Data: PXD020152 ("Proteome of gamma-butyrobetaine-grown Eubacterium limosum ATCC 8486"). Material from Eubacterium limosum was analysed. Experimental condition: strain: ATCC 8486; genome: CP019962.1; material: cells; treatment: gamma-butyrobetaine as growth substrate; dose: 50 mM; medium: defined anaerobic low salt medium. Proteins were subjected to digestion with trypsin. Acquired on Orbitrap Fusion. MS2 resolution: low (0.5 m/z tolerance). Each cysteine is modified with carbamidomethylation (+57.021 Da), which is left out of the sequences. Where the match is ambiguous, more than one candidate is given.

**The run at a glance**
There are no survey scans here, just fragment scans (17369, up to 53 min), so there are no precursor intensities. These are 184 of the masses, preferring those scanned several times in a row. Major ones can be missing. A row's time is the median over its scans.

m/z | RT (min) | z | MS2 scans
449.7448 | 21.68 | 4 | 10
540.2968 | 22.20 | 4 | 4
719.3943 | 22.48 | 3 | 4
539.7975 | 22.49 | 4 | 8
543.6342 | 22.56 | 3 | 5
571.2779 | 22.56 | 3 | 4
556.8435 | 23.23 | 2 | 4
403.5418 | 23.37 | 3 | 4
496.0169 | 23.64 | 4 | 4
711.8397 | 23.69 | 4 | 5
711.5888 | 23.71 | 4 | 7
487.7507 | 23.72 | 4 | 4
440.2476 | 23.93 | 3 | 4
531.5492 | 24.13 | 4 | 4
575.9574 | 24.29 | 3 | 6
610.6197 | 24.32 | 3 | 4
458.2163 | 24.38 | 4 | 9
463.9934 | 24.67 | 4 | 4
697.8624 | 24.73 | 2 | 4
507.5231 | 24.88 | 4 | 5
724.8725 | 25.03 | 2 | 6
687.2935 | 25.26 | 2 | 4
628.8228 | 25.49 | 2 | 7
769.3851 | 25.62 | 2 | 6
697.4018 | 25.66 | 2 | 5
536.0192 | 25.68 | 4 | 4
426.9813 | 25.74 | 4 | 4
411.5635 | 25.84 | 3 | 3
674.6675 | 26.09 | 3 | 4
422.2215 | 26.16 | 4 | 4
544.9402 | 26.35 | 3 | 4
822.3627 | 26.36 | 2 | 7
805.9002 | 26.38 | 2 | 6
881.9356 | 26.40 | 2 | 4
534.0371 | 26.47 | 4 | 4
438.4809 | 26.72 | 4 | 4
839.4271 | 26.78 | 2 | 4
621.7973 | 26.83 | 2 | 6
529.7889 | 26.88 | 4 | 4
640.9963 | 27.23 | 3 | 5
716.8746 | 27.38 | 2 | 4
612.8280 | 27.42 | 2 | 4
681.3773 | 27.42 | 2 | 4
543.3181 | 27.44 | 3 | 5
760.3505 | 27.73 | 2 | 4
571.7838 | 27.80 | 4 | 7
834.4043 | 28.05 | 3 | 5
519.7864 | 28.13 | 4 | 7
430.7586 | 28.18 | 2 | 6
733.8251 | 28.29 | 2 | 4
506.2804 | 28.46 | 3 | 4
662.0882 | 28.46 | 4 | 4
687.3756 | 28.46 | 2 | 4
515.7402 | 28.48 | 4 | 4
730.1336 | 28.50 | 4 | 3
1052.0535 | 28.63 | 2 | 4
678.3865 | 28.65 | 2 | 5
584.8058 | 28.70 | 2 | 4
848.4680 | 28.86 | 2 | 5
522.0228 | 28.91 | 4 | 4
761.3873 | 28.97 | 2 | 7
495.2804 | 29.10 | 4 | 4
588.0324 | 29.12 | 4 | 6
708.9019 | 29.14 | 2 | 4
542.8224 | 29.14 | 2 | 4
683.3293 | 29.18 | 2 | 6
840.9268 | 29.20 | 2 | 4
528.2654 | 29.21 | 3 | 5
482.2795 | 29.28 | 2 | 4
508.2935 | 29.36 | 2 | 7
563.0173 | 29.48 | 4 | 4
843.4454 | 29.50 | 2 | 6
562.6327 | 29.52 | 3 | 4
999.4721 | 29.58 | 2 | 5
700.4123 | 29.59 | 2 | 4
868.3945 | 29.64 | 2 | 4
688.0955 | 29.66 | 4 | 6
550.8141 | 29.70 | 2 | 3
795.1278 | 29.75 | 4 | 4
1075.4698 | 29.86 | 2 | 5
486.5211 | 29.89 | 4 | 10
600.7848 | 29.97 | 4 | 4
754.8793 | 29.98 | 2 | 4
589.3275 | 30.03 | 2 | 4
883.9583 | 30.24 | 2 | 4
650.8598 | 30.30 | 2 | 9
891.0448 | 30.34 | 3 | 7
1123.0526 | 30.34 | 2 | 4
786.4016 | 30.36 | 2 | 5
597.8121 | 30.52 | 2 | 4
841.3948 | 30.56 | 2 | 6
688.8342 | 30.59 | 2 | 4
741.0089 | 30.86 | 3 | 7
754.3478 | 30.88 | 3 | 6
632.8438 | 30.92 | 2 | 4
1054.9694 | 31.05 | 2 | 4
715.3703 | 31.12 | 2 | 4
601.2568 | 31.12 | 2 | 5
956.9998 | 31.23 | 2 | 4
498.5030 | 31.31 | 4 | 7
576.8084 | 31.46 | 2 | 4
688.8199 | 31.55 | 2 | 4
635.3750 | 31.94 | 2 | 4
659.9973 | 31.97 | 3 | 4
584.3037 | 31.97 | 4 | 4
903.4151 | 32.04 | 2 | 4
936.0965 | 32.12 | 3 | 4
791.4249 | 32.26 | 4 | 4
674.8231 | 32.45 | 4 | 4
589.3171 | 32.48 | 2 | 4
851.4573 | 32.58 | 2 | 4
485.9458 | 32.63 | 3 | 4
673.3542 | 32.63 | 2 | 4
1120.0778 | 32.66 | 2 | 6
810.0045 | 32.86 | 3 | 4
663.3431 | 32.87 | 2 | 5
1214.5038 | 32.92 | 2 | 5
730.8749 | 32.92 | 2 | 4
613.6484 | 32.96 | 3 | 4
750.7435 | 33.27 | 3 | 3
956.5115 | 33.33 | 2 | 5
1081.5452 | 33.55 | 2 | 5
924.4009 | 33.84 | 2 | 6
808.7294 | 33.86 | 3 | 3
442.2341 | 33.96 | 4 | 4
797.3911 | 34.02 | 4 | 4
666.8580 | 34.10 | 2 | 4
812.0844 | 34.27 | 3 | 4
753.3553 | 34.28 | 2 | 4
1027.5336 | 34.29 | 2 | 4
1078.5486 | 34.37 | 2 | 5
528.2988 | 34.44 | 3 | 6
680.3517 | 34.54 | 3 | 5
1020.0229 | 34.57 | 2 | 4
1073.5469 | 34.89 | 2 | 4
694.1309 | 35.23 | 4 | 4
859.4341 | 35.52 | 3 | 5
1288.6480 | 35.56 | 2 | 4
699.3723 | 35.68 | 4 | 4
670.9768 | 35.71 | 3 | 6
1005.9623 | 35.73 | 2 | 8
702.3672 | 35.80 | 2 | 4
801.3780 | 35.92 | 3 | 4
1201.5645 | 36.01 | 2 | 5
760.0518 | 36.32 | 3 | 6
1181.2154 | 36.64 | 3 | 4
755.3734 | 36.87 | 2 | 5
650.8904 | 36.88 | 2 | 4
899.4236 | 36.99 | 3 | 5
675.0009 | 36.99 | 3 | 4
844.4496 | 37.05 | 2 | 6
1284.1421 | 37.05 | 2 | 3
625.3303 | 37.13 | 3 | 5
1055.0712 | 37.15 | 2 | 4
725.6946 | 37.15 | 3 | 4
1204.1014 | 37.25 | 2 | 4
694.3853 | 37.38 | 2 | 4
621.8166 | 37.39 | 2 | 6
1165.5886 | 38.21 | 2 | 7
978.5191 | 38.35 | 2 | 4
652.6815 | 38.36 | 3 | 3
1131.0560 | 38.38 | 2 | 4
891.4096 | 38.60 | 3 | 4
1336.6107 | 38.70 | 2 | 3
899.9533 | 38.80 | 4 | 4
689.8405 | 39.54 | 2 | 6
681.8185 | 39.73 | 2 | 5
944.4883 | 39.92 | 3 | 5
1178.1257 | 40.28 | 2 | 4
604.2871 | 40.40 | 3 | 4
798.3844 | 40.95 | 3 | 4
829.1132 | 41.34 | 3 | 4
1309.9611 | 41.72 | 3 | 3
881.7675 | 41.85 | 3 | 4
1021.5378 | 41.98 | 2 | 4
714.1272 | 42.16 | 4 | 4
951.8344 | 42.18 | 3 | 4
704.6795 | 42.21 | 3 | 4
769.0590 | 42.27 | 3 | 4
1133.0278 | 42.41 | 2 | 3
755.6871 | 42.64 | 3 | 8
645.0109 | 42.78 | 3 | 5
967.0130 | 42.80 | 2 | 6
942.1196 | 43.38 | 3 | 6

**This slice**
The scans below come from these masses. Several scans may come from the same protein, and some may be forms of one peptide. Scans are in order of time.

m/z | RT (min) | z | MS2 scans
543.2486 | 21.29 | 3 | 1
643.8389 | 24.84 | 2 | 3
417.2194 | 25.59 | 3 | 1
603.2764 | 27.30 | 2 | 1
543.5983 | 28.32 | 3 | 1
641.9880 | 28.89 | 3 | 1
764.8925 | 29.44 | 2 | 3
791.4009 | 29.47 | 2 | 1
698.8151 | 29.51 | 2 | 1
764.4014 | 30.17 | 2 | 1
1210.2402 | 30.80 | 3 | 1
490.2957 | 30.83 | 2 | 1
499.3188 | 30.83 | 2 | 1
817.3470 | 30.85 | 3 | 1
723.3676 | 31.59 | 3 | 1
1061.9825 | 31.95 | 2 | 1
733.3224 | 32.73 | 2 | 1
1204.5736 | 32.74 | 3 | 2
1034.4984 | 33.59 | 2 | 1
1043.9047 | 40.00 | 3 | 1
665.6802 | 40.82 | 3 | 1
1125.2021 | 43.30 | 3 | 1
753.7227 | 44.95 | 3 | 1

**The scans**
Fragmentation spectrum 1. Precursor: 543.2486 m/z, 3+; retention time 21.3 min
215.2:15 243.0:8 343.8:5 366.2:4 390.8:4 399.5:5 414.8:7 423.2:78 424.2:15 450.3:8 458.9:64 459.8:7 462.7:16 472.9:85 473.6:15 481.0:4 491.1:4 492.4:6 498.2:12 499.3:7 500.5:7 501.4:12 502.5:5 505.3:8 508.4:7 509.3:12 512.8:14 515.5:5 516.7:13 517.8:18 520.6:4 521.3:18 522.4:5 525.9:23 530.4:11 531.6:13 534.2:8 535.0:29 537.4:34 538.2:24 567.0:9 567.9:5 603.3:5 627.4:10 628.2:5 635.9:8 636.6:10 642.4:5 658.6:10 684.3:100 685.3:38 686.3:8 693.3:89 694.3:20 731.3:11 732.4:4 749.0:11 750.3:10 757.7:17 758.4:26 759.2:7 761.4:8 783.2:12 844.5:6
Top candidate: IEDHVHNVGECYR
Confidence in the match: very strong, 99%
Protein: Valine--tRNA ligase (valS, A0ABT5UJI0)
Fragment assignments: {"y3": 498.2, "y4": 627.4, "y5": 684.3, "y6": 783.2, "y8++": 517.8, "y10++": 635.9, "y11++": 693.3, "y11+++": 462.7, "b2": 243.0, "b6": 731.3, "b6++": 366.2, "b7++": 423.2, "b8++": 472.9, "b9++": 501.4, "a2": 215.2, "parent-H2O+++": 537.4, "y4 13C": 628.2, "y5 13C": 685.3, "b6 13C": 732.4}

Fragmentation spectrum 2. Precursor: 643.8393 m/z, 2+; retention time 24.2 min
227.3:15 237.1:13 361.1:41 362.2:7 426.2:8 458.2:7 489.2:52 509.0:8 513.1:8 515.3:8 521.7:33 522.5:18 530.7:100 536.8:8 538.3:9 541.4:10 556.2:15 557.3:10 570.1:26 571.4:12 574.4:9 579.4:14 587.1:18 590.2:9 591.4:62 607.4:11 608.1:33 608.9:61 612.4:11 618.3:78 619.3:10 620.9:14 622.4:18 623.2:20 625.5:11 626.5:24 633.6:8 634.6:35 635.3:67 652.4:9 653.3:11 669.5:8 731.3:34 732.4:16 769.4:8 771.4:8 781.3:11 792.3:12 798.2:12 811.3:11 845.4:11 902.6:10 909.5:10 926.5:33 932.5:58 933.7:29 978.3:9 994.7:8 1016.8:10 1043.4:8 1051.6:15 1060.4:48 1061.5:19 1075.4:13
Top candidate: ILQSNLEGAGER
Confidence in the match: very strong, 99%
Protein: YhaN AAA domain-containing protein (B2M23_11885, A0AAC9W300)
Fragment assignments: {"y3": 361.1, "y5": 489.2, "y6": 618.3, "y7": 731.3, "y8": 845.4, "y9": 932.5, "y10": 1060.4, "y10++": 530.7, "b2": 227.3, "b5": 556.2, "b6": 669.5, "b9": 926.5, "y10-NH3": 1043.4, "b5-H2O": 538.3, "b6-NH3": 652.4, "b7-NH3": 781.3, "b9-NH3": 909.5, "parent-H2O++": 634.6, "y3 13C": 362.2, "y6 13C": 619.3, "y7 13C": 732.4, "y9 13C": 933.7, "y10 13C": 1061.5}

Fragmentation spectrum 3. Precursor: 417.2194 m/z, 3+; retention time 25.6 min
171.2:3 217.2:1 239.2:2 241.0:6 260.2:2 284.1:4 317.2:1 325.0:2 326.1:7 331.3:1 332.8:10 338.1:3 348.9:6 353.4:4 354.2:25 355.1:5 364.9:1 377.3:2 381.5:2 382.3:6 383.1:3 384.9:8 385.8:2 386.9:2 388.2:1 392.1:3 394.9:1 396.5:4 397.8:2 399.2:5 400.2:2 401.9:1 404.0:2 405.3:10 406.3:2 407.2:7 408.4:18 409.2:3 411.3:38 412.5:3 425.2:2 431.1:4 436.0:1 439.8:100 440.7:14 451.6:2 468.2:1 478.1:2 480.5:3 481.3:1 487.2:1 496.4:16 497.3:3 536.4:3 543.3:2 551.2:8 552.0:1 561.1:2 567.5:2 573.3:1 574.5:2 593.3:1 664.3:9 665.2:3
Top candidate: EELGREEFLK
Confidence in the match: very strong, 99%
Protein: Valine--tRNA ligase (valS, A0ABT5UJI0)
Fragment assignments: {"y2": 260.2, "y3": 407.2, "y4": 536.4, "y7++": 439.8, "y8++": 496.4, "b2-H2O": 241.0, "b3-H2O": 354.2, "b3-H2O 13C": 355.1}

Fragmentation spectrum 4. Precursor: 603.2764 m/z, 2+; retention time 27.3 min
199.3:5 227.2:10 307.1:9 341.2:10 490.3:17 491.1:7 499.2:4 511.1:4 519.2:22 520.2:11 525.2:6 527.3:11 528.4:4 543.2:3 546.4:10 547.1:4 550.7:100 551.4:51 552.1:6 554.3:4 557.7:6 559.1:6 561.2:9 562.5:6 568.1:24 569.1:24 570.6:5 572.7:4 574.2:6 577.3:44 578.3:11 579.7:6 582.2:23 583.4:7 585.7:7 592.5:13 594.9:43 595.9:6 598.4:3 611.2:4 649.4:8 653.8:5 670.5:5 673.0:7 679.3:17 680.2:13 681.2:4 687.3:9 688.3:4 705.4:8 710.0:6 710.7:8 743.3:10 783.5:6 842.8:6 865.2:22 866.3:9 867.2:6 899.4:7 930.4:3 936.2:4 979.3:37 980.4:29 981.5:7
Top candidate: IINWCPDCK
Confidence in the match: very strong, 99%
Protein: Valine--tRNA ligase (valS, A0ABT5UJI0)
Fragment assignments: {"y2": 307.1, "y4": 519.2, "y5": 679.3, "y6": 865.2, "y7": 979.3, "y7++": 490.3, "b2": 227.2, "b3": 341.2, "b4": 527.3, "b5": 687.3, "b7": 899.4, "a2": 199.3, "a4": 499.2, "b4 13C": 528.4, "b5 13C": 688.3, "y6 13C": 866.3, "y7 13C": 980.4}

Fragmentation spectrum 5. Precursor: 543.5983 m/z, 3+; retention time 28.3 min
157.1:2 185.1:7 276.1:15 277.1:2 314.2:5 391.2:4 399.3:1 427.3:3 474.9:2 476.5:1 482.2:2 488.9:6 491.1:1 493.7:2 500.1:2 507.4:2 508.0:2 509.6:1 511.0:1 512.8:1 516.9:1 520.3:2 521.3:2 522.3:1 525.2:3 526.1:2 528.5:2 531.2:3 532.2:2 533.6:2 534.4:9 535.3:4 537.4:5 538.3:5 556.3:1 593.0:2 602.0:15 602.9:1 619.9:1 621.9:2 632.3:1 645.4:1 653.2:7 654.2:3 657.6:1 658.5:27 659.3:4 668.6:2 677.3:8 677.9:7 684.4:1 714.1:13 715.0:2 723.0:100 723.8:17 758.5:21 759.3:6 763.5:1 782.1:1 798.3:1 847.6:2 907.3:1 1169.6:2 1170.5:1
Top candidate: LAELEKYEDFDTR
Confidence in the match: very strong, 99%
Protein: YhaN AAA domain-containing protein (B2M23_11885, A0AAC9W300)
Fragment assignments: {"y2": 276.1, "y3": 391.2, "y5": 653.2, "y9++": 602.0, "y10++": 658.5, "y11++": 723.0, "y12++": 758.5, "b2": 185.1, "b3": 314.2, "b4": 427.3, "b6": 684.4, "b8++": 488.9, "b11++": 677.3, "y11-H2O++": 714.1, "y5 13C": 654.2}

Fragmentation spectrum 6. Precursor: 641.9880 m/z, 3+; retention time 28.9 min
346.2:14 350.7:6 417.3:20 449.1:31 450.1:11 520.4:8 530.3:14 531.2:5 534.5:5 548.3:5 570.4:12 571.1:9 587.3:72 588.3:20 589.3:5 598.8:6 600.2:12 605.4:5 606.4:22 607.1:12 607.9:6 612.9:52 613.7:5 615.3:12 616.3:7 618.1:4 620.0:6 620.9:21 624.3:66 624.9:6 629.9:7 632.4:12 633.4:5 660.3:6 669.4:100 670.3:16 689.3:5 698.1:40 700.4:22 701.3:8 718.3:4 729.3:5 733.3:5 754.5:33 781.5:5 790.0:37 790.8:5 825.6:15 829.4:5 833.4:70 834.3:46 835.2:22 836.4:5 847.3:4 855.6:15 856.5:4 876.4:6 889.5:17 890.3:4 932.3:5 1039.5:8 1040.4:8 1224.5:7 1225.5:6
Top candidate: DVTQNMDKYELGIAAQK
Confidence in the match: very strong, 99%
Protein: Valine--tRNA ligase (valS, A0ABT5UJI0)
Fragment assignments: {"y3": 346.2, "y4": 417.3, "y5": 530.3, "y6": 587.3, "y7": 700.4, "y7++": 350.7, "y8": 829.4, "y15++": 855.6, "b6": 689.3, "b8": 932.3, "b9++": 548.3, "b10": 1224.5, "b10++": 612.9, "b11++": 669.4, "b12++": 698.1, "b13++": 754.5, "b14++": 790.0, "b15++": 825.6, "b16++": 889.5, "y5 13C": 531.2, "y6 13C": 588.3, "y7 13C": 701.3, "b10 13C": 1225.5}

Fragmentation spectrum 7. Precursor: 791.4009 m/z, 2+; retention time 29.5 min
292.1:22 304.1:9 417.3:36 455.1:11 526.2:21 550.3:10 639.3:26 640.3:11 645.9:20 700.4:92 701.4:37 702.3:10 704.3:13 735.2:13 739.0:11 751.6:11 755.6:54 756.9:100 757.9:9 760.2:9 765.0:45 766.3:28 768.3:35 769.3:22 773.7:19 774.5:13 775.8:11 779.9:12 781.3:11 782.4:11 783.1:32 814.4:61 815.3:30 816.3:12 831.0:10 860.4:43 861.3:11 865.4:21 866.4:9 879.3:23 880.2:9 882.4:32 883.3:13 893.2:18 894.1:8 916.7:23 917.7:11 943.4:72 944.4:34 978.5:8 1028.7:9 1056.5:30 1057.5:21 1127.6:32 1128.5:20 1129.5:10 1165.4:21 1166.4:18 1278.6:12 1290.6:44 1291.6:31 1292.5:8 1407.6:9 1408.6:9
Top candidate: YQYALENPSVIER
Confidence in the match: very strong, 99%
Protein: YhaN AAA domain-containing protein (B2M23_11885, A0AAC9W300)
Fragment assignments: {"y2": 304.1, "y3": 417.3, "y6": 700.4, "y7": 814.4, "y8": 943.4, "y9": 1056.5, "y10": 1127.6, "y11": 1290.6, "y11++": 645.9, "b2": 292.1, "b3": 455.1, "b4": 526.2, "b5": 639.3, "b6": 768.3, "b7": 882.4, "b10": 1165.4, "b11": 1278.6, "b12": 1407.6, "b7-NH3": 865.4, "b5 13C": 640.3, "y6 13C": 701.4, "b6 13C": 769.3, "y7 13C": 815.3, "b7-NH3 13C": 866.4, "b7 13C": 883.3, "y8 13C": 944.4, "y9 13C": 1057.5, "y10 13C": 1128.5, "b10 13C": 1166.4, "y11 13C": 1291.6, "b12 13C": 1408.6}

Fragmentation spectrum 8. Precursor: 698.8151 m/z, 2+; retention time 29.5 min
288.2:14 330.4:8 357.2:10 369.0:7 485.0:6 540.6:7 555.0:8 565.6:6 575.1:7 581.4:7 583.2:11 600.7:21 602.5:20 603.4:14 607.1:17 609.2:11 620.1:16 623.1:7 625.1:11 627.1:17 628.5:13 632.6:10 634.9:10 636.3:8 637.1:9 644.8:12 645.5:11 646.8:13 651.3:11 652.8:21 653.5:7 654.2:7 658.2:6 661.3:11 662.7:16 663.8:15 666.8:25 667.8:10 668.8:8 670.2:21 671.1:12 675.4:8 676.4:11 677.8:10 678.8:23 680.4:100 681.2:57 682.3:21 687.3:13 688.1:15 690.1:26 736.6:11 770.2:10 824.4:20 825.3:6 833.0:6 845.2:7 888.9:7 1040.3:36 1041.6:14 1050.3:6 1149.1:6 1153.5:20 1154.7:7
Top candidate: N[+0.9840]QISEYEEDLR
Confidence in the match: very weak, 30%
Also possible: NQ[+0.9840]ISEYEEDLR, very weak, 20%
Protein: YhaN AAA domain-containing protein (B2M23_11885, A0AAC9W300), if the peptide is right
Fragment assignments for the first candidate: {"y2": 288.2, "y5": 661.3, "y6": 824.4, "y8": 1040.3, "y9": 1153.5, "b3": 357.2, "parent-H2O++": 690.1, "y6 13C": 825.3, "y9 13C": 1154.7}

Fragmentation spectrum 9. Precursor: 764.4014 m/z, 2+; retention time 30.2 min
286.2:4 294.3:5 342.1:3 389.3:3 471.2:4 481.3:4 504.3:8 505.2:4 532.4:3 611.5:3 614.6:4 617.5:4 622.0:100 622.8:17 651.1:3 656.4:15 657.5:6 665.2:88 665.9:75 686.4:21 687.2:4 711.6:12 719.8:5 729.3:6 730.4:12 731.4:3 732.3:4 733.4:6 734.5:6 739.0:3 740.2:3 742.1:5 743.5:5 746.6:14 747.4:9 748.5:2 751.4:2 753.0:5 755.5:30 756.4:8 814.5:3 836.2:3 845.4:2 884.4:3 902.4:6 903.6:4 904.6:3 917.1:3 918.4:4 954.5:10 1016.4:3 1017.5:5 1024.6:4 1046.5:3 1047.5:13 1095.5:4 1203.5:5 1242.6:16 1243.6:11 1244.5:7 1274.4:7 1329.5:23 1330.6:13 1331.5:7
Top candidate: VVSPENGDLLDIEK
Confidence in the match: very strong, 99%
Protein: YhaN AAA domain-containing protein (B2M23_11885, A0AAC9W300)
Fragment assignments: {"y3": 389.3, "y4": 504.3, "y6": 730.4, "y7": 845.4, "y8": 902.4, "y9": 1016.4, "y11": 1242.6, "y11++": 622.0, "y12": 1329.5, "b3": 286.2, "b10": 1024.6, "y8-H2O": 884.4, "y12-H2O++": 656.4, "y12++ or b7-H2O": 665.2, "parent-H2O++": 755.5, "y6 13C": 731.4, "y11 13C": 1243.6, "y12 13C": 1330.6}

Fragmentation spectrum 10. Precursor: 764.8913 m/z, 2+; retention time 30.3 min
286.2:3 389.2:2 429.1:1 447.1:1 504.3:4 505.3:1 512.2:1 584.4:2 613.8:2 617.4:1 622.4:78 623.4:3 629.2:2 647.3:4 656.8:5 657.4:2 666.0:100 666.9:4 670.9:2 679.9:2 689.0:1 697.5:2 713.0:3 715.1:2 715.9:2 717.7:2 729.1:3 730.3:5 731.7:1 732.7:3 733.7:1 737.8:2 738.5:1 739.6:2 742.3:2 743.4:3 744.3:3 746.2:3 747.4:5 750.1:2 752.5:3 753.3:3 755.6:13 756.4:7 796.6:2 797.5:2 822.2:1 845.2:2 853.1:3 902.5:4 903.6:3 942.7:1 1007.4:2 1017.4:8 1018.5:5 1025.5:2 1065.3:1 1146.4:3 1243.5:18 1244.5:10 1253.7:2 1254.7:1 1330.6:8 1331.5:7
Against scan 9, the neutral mass is about 0.98 Da heavier. Shared peaks include that scan's b3, y3, y4, y6, y8 and y11++.
Top candidate: VVSPEN[+0.9840]GDLLDIEK
Confidence in the match: very strong, 98%
Protein: YhaN AAA domain-containing protein (B2M23_11885, A0AAC9W300)
Fragment assignments: {"y3": 389.2, "y4": 504.3, "y5": 617.4, "y6": 730.3, "y8": 902.5, "y9": 1017.4, "y10": 1146.4, "y11": 1243.5, "y11++": 622.4, "y12": 1330.6, "y12++": 666.0, "b3": 286.2, "b10": 1025.5, "b12": 1253.7, "parent-H2O++": 755.6, "y4 13C": 505.3, "y8 13C": 903.6, "y9 13C": 1018.5, "y11 13C": 1244.5, "b12 13C": 1254.7, "y12 13C": 1331.5}

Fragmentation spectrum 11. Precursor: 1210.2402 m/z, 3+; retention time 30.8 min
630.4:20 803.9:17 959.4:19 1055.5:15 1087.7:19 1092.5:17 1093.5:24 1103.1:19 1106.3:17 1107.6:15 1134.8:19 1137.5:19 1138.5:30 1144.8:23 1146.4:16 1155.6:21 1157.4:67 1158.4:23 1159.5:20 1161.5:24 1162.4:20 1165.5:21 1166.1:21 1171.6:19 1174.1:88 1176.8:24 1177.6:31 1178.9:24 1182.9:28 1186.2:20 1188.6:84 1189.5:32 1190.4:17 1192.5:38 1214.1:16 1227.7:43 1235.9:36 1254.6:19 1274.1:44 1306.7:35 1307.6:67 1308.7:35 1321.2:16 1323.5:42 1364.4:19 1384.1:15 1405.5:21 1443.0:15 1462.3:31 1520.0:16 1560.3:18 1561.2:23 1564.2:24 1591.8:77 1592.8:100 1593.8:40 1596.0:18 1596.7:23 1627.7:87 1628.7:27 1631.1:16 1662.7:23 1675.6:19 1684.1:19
Top candidate: YPIAGSDDYVTVATTRPETM[+15.9949]LGDSGVAVNPNDER selected as M+2
Confidence in the match: moderate, 75%
Also possible: YPIAGSDDYVTVATTRPETM[+15.9949]LGDSGVAVN[+0.9840]PNDER selected as M+1, very weak, 25%
Protein: Valine--tRNA ligase (valS, A0ABT5UJI0)
Fragment assignments for the first candidate: {"y5": 630.4, "y11": 1157.4, "y18++": 959.4, "y20++": 1087.7, "y21++": 1138.5, "y24++": 1274.1, "y25++": 1323.5, "y27++": 1462.3, "y28++": 1520.0, "y30++": 1591.8, "y31++": 1627.7, "y32++": 1684.1, "b20++": 1093.5, "b23++": 1235.9, "b25++": 1307.6, "b32++": 1662.7, "y12-H2O": 1254.6, "b31-H2O++": 1596.0, "y11 13C": 1158.4}

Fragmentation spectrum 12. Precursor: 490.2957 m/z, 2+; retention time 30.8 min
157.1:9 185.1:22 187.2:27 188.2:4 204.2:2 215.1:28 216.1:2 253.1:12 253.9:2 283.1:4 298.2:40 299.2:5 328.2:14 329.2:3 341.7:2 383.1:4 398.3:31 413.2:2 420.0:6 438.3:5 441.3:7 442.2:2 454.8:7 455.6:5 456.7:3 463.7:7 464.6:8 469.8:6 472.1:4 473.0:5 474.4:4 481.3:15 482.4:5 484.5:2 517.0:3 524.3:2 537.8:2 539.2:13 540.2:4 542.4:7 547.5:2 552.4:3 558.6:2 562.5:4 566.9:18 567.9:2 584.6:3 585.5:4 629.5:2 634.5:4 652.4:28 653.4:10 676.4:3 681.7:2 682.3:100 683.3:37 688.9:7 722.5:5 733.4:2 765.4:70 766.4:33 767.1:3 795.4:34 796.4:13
Top candidate: TLILTSFGK
Confidence in the match: very strong, 99%
Protein: YhaN AAA domain-containing protein (B2M23_11885, A0AAC9W300)
Fragment assignments: {"y2": 204.2, "y4": 438.3, "y5": 539.2, "y6": 652.4, "y7": 765.4, "b2": 215.1, "b3": 328.2, "b4": 441.3, "b5": 542.4, "b5-H2O": 524.3, "a2 or y2-NH3": 187.2, "parent-H2O++": 481.3, "b4 13C": 442.2, "y5 13C": 540.2, "y6 13C": 653.4, "y7 13C": 766.4}

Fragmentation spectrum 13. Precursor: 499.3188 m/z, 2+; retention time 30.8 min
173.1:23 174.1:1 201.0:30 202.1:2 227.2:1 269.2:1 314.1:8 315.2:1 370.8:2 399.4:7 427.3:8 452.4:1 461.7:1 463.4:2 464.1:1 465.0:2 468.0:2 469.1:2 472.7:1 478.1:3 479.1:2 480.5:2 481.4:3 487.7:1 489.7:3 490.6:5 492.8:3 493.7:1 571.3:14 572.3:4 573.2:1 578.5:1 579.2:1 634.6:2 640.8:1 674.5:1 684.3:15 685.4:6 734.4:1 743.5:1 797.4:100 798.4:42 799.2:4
Top candidate: TVILPLVDK
Confidence in the match: strong, 90%
Protein: Valine--tRNA ligase (valS, A0ABT5UJI0)
Fragment assignments: {"y5": 571.3, "y6": 684.3, "y7": 797.4, "b2": 201.0, "b3": 314.1, "b4": 427.3, "a2": 173.1, "y5 13C": 572.3, "y6 13C": 685.4, "y7 13C": 798.4}

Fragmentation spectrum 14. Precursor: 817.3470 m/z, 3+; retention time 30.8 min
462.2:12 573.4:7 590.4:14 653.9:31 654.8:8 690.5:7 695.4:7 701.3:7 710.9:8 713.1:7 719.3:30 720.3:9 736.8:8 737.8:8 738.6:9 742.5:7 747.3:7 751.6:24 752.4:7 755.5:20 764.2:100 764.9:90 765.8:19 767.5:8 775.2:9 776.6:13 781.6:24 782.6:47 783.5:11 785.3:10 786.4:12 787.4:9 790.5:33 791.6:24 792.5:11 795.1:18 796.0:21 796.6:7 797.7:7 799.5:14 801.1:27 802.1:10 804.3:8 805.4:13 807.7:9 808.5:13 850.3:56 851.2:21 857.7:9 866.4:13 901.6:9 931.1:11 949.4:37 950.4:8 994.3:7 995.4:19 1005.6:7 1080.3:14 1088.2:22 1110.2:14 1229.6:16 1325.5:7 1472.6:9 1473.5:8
Top candidate: FKPWGSDTYCGAMVMEQDDGR
Confidence in the match: strong, 90%
Protein: YhaN AAA domain-containing protein (B2M23_11885, A0AAC9W300)
Fragment assignments: {"y4": 462.2, "y6": 719.3, "y7": 850.3, "y8": 949.4, "y9": 1080.3, "y19++": 1088.2, "b13++": 751.6, "b14++": 801.1, "b15++": 866.4, "b16++": 931.1, "b17++": 995.4, "b19++": 1110.2, "y6-H2O": 701.3, "b13-H2O++": 742.5, "y6 13C": 720.3, "y7 13C": 851.2, "y8 13C": 950.4}

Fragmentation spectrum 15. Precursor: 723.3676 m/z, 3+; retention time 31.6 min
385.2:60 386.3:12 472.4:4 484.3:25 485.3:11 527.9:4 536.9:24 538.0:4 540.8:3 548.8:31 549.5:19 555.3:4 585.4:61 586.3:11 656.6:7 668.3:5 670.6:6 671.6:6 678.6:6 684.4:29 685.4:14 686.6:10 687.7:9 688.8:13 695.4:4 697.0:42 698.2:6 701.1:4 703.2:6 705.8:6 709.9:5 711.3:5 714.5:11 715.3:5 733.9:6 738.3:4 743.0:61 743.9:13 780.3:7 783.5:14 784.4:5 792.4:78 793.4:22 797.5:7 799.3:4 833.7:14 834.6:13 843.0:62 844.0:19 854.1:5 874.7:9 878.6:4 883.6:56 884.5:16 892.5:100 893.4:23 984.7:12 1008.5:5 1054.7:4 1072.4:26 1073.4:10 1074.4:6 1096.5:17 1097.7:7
Top candidate: THELPSDYEPSDLVTVPLR
Confidence in the match: very strong, 99%
Protein: M15 family metallopeptidase (PTZ04_04305, A0ABT5UKN2)
Fragment assignments: {"y3": 385.2, "y4": 484.3, "y5": 585.4, "y6": 684.4, "y7": 797.5, "y10": 1096.5, "y10++": 548.8, "b7": 780.3, "b9": 1072.4, "b9++": 536.9, "b13++": 743.0, "b14++": 792.4, "b15++": 843.0, "b16++": 892.5, "b14-H2O++": 783.5, "b16-H2O++": 883.6, "y3 13C": 386.3, "y4 13C": 485.3, "y5 13C": 586.3, "y6 13C": 685.4, "b9 13C": 1073.4}

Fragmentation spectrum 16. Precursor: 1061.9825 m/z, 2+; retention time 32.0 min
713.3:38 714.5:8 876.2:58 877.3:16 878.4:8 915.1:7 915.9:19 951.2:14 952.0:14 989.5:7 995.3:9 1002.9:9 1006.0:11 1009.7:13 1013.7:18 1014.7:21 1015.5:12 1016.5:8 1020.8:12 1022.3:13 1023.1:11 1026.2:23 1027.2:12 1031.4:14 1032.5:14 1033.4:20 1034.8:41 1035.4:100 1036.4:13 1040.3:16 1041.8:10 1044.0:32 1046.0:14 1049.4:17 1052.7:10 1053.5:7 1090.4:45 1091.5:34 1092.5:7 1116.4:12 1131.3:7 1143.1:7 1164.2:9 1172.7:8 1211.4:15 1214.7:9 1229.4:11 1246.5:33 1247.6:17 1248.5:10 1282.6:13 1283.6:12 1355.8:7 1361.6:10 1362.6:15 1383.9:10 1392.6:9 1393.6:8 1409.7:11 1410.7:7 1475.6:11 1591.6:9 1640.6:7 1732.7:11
Top candidate: LFEAADNDGVTLYCASGYR selected as M+1
Confidence in the match: weak, 60%
Also possible: LFEAADN[+0.9840]DGVTLYCASGYR, weak, 40%
Protein: M15 family metallopeptidase (PTZ04_04305, A0ABT5UKN2)
Fragment assignments for the first candidate: {"y6": 713.3, "y8": 989.5, "y9": 1090.4, "y11": 1246.5, "y12": 1361.6, "y13": 1475.6, "y16": 1732.7, "b13": 1409.7, "b15": 1640.6, "b11-NH3": 1116.4, "b13-NH3": 1392.6, "y7 or b8": 876.2, "b12-NH3 or y11-NH3": 1229.4, "parent-H2O++": 1052.7, "y9 13C": 1091.5, "y11 13C": 1247.6, "b13-NH3 13C": 1393.6, "b13 13C": 1410.7}

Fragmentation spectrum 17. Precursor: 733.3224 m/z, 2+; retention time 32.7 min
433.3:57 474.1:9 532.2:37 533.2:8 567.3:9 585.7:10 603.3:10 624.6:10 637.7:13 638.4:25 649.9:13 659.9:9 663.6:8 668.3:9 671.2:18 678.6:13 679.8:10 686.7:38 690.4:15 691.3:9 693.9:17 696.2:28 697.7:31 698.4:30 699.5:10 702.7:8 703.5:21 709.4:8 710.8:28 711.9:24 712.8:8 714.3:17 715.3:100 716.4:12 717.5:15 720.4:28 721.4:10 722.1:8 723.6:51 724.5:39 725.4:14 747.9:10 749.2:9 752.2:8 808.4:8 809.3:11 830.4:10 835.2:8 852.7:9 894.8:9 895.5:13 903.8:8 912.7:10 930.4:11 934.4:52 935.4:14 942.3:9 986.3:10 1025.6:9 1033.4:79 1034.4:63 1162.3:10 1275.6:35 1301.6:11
Top candidate: GDVTTDMDVVEIDG
Confidence in the match: very strong, 99%
Protein: PTS glucose transporter subunit IIA (B2M23_10370, A0AAC9W2Q2)
Fragment assignments: {"y4": 433.3, "y5": 532.2, "b5": 474.1, "b7": 720.4, "b8": 835.2, "b9": 934.4, "b10": 1033.4, "b12": 1275.6, "y5 13C": 533.2, "b7 13C": 721.4, "b9 13C": 935.4, "b10 13C": 1034.4}

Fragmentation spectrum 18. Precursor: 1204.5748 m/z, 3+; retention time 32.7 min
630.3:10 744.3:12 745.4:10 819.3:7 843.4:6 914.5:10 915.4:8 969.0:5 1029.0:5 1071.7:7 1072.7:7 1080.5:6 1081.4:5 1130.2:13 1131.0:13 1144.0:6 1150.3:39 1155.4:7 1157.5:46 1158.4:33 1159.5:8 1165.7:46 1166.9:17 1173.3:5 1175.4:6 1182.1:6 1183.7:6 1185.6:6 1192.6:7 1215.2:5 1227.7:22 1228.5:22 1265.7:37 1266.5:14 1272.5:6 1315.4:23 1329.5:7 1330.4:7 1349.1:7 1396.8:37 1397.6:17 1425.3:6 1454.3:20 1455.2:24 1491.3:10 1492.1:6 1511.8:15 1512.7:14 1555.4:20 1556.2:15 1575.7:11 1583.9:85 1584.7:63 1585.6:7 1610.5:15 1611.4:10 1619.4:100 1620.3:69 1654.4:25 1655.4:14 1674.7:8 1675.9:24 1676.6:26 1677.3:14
Top candidate: YPIAGSDDYVTVATTRPETMLGDSGVAVNPNDER selected as M+1
Confidence in the match: very strong, 99%
Protein: Valine--tRNA ligase (valS, A0ABT5UJI0)
Fragment assignments: {"y5": 630.3, "y6": 744.3, "y7": 843.4, "y8": 914.5, "y11": 1157.5, "y12": 1272.5, "y13": 1329.5, "y16": 1674.7, "y19++": 1029.0, "y21++": 1130.2, "y22++": 1165.7, "y23++": 1215.2, "y24++": 1265.7, "y25++": 1315.4, "y26++": 1396.8, "y27++": 1454.3, "y28++": 1511.8, "y29++": 1555.4, "y30++": 1583.9, "y31++": 1619.4, "y32++": 1675.9, "y33+++": 1150.3, "b8": 819.3, "b18++": 969.0, "b23++": 1227.7, "b26++": 1349.1, "b29++": 1491.3, "b32++": 1654.4, "b28-H2O++": 1425.3, "y11 13C": 1158.4, "y13 13C": 1330.4}

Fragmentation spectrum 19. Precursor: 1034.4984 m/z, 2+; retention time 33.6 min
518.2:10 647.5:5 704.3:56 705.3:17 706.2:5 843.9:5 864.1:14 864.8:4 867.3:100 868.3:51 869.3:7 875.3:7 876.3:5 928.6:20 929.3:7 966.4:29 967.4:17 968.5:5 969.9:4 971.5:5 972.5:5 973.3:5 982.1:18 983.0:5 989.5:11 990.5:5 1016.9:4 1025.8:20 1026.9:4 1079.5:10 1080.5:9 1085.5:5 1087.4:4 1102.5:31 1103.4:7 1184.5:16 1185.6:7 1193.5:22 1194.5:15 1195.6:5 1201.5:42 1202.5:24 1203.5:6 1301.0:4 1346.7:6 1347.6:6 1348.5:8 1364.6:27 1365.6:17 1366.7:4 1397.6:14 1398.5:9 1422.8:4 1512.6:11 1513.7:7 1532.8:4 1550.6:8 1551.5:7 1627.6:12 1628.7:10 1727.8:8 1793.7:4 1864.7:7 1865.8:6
Top candidate: VIEVDDGFNLVYGENEAGK
Confidence in the match: very strong, 99%
Protein: YhaN AAA domain-containing protein (B2M23_11885, A0AAC9W300)
Fragment assignments: {"y5": 518.2, "y7": 704.3, "y8": 867.3, "y9": 966.4, "y10": 1079.5, "y11": 1193.5, "y13": 1397.6, "y14": 1512.6, "y15": 1627.6, "y16++": 864.1, "y17++": 928.6, "b8": 875.3, "b9": 989.5, "b10": 1102.5, "b11": 1201.5, "b12": 1364.6, "b14": 1550.6, "b16": 1793.7, "b17": 1864.7, "b9-H2O": 971.5, "b10-NH3": 1085.5, "b11-NH3": 1184.5, "b12-H2O": 1346.7, "b14-H2O": 1532.8, "y7 13C": 705.3, "y8 13C": 868.3, "b8 13C": 876.3, "y9 13C": 967.4, "b9 13C": 990.5, "b10 13C": 1103.4, "b11-NH3 13C": 1185.6, "y11 13C": 1194.5, "b11 13C": 1202.5, "b12 13C": 1365.6, "y13 13C": 1398.5, "y14 13C": 1513.7, "b14 13C": 1551.5, "y15 13C": 1628.7, "b17 13C": 1865.8}

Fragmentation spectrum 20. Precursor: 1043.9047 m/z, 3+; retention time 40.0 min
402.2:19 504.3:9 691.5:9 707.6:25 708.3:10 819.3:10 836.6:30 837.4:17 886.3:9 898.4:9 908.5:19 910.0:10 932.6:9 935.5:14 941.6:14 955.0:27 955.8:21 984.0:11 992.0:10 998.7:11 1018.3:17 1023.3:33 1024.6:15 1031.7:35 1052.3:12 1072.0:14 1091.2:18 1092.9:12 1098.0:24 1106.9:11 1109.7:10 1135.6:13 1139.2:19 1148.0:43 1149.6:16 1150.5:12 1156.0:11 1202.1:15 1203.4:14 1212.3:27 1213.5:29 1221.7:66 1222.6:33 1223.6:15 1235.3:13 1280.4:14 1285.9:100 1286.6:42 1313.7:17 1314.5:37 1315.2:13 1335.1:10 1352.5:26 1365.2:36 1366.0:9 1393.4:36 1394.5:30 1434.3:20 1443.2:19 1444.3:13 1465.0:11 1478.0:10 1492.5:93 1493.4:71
Top candidate: TVILPLVDKEIPVVADDYVDVEFGTGVVK
Confidence in the match: very strong, 99%
Protein: Valine--tRNA ligase (valS, A0ABT5UJI0)
Fragment assignments: {"y4": 402.2, "y7": 707.6, "y8": 836.6, "y9": 935.5, "y11": 1149.6, "y18++": 955.0, "y25++": 1352.5, "b11": 1221.7, "b17++": 910.0, "b20++": 1098.0, "b21++": 1148.0, "b22++": 1212.3, "b23++": 1285.9, "b24++": 1314.5, "b25++": 1365.2, "b26++": 1393.4, "b27++": 1443.2, "b28++": 1492.5, "b19-H2O++": 1031.7, "b22-H2O++": 1203.4, "y8 13C": 837.4, "y11 13C": 1150.5, "b11 13C": 1222.6}

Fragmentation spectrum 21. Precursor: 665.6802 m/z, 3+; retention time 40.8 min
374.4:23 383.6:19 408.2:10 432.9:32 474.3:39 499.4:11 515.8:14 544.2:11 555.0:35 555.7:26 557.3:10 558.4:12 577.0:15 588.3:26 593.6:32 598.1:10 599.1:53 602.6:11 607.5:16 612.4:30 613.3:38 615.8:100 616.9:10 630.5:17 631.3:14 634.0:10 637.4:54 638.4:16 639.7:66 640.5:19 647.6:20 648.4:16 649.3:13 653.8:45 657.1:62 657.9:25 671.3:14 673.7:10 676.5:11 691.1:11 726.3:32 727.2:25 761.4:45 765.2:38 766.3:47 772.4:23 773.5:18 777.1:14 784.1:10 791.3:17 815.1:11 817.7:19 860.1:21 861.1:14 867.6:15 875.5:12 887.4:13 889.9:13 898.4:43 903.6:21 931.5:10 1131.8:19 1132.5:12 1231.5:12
Top candidate: SLPFVLDDPFVQYDLAR
Confidence in the match: very strong, 99%
Protein: YhaN AAA domain-containing protein (B2M23_11885, A0AAC9W300)
Fragment assignments: {"y4": 474.3, "y5": 637.4, "y6": 765.2, "y7++": 432.9, "y9++": 555.0, "y10++": 612.4, "y12++": 726.3, "y15++": 898.4, "b7": 772.4, "b8": 887.4, "b11++": 615.8, "b13++": 761.4, "b15++": 875.5, "b10-H2O++": 557.3, "y5 13C": 638.4}

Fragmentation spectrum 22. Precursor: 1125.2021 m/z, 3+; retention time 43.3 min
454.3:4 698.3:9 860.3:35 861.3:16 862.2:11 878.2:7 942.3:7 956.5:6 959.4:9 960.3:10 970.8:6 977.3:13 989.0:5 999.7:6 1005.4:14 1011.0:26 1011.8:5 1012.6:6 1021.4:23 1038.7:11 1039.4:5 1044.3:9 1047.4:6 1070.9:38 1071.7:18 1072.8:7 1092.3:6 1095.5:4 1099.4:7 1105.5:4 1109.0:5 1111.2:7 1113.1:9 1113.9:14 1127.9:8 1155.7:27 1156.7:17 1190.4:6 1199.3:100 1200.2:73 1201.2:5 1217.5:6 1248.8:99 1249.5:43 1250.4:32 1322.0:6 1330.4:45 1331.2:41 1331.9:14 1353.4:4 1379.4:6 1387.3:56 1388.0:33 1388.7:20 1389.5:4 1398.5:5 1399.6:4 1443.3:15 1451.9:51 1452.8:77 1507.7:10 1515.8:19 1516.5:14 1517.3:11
Top candidate: EDVQENYVSAVVEDTELFLSMDELVDKEK
Confidence in the match: strong, 90%
Protein: Valine--tRNA ligase (valS, A0ABT5UJI0)
Fragment assignments: {"y7": 860.3, "y16++": 956.5, "y17++": 1021.4, "y18++": 1070.9, "y20++": 1155.7, "y21++": 1199.3, "y22++": 1248.8, "y23++": 1330.4, "y24++": 1387.3, "y25++": 1451.9, "y26++": 1515.8, "y26+++": 1011.0, "b7": 878.2, "b8": 977.3, "y19-H2O++": 1111.2, "b4-H2O": 454.3, "b6-NH3": 698.3, "b8-H2O": 959.4, "b9-NH3": 1047.4, "b11-NH3": 1217.5, "y7 13C": 861.3}

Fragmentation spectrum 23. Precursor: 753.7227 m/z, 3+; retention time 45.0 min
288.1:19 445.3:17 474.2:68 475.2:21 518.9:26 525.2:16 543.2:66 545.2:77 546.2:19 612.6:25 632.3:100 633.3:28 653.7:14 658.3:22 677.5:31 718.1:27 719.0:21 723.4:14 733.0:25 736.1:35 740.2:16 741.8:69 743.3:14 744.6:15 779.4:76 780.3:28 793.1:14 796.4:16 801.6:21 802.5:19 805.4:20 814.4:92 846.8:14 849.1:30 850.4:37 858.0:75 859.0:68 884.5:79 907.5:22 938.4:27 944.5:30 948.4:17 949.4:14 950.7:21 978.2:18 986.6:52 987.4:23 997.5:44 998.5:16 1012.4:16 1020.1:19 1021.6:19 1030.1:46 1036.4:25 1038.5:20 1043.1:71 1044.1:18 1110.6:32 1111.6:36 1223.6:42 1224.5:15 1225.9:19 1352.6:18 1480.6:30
Top candidate: SLGN[+0.9840]GIDPLEIIEQFSADALR
Confidence in the match: strong, 90%
Protein: Valine--tRNA ligase (valS, A0ABT5UJI0)
Fragment assignments: {"y2": 288.1, "y4": 474.2, "y5": 545.2, "y6": 632.3, "y7": 779.4, "y8": 907.5, "y9": 1036.4, "y9++": 518.9, "y14++": 801.6, "y19++": 1030.1, "b6": 543.2, "b7": 658.3, "b10": 997.5, "b11": 1110.6, "b12": 1223.6, "b12++": 612.6, "b13": 1352.6, "b14": 1480.6, "b15++": 814.4, "b16++": 858.0, "b19++": 986.6, "b20++": 1043.1, "b6-H2O": 525.2, "b15-H2O++": 805.4, "b16-H2O++": 849.1, "b17-H2O++": 884.5, "y4 13C": 475.2, "y5 13C": 546.2, "y6 13C": 633.3, "y7 13C": 780.3, "b10 13C": 998.5, "b12 13C": 1224.5}

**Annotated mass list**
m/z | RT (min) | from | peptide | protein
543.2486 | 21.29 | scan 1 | IEDHVHNVGECYR | valS
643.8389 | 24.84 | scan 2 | ILQSNLEGAGER | YhaN AAA domain-containing protein (A0AAC9W300)
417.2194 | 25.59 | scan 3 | EELGREEFLK | valS
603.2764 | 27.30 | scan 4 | IINWCPDCK | valS
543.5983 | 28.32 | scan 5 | LAELEKYEDFDTR | YhaN AAA domain-containing protein (A0AAC9W300)
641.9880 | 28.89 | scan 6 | DVTQNMDKYELGIAAQK | valS
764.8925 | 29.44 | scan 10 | VVSPEN[+0.9840]GDLLDIEK | YhaN AAA domain-containing protein (A0AAC9W300)
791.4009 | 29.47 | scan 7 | YQYALENPSVIER | YhaN AAA domain-containing protein (A0AAC9W300)
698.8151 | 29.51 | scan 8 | N[+0.9840]QISEYEEDLR (only a guess) | YhaN AAA domain-containing protein (A0AAC9W300), if the peptide is right
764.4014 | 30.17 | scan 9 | VVSPENGDLLDIEK | YhaN AAA domain-containing protein (A0AAC9W300)
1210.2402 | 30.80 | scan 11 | YPIAGSDDYVTVATTRPETM[+15.9949]LGDSGVAVNPNDER selected as M+2 (uncertain) | valS
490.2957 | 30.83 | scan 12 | TLILTSFGK | YhaN AAA domain-containing protein (A0AAC9W300)
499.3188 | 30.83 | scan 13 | TVILPLVDK | valS
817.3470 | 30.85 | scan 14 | FKPWGSDTYCGAMVMEQDDGR | YhaN AAA domain-containing protein (A0AAC9W300)
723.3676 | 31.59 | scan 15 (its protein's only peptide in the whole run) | THELPSDYEPSDLVTVPLR | M15 family metallopeptidase (A0ABT5UKN2) (rests on one peptide)
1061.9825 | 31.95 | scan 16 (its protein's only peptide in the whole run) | LFEAADNDGVTLYCASGYR selected as M+1 (uncertain) | M15 family metallopeptidase (A0ABT5UKN2) (rests on one peptide)
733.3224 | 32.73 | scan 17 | GDVTTDMDVVEIDG | PTS glucose transporter subunit IIA (A0AAC9W2Q2)
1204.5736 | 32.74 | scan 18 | YPIAGSDDYVTVATTRPETMLGDSGVAVNPNDER selected as M+1 | valS
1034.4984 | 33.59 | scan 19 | VIEVDDGFNLVYGENEAGK | YhaN AAA domain-containing protein (A0AAC9W300)
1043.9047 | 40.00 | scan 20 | TVILPLVDKEIPVVADDYVDVEFGTGVVK | valS
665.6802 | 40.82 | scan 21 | SLPFVLDDPFVQYDLAR | YhaN AAA domain-containing protein (A0AAC9W300)
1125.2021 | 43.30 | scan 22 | EDVQENYVSAVVEDTELFLSMDELVDKEK | valS
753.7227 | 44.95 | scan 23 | SLGN[+0.9840]GIDPLEIIEQFSADALR | valS

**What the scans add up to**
- Scans 1, 3, 4, 6, 11, 13, 18, 20, 22 and 23: 9 peptides of Valine--tRNA ligase (valS, A0ABT5UJI0). These scans cover residues 103-112, 172-180, 202-235, 243-271, 333-345, 526-546, 619-635 and 787-815 of its 878 residues.
- Scans 2, 5, 7, 9, 10, 12, 14, 19 and 21: 8 peptides of YhaN AAA domain-containing protein (B2M23_11885, A0AAC9W300). These scans cover residues 5-13, 18-36, 67-87, 282-294, 301-312, 356-368, 702-715 and 741-757 of its 799 residues. Scan 8 may belong here too.
- Scans 15 and 16: 2 peptides of M15 family metallopeptidase (PTZ04_04305, A0ABT5UKN2). These scans cover residues 89-107 and 125-143 of its 262 residues.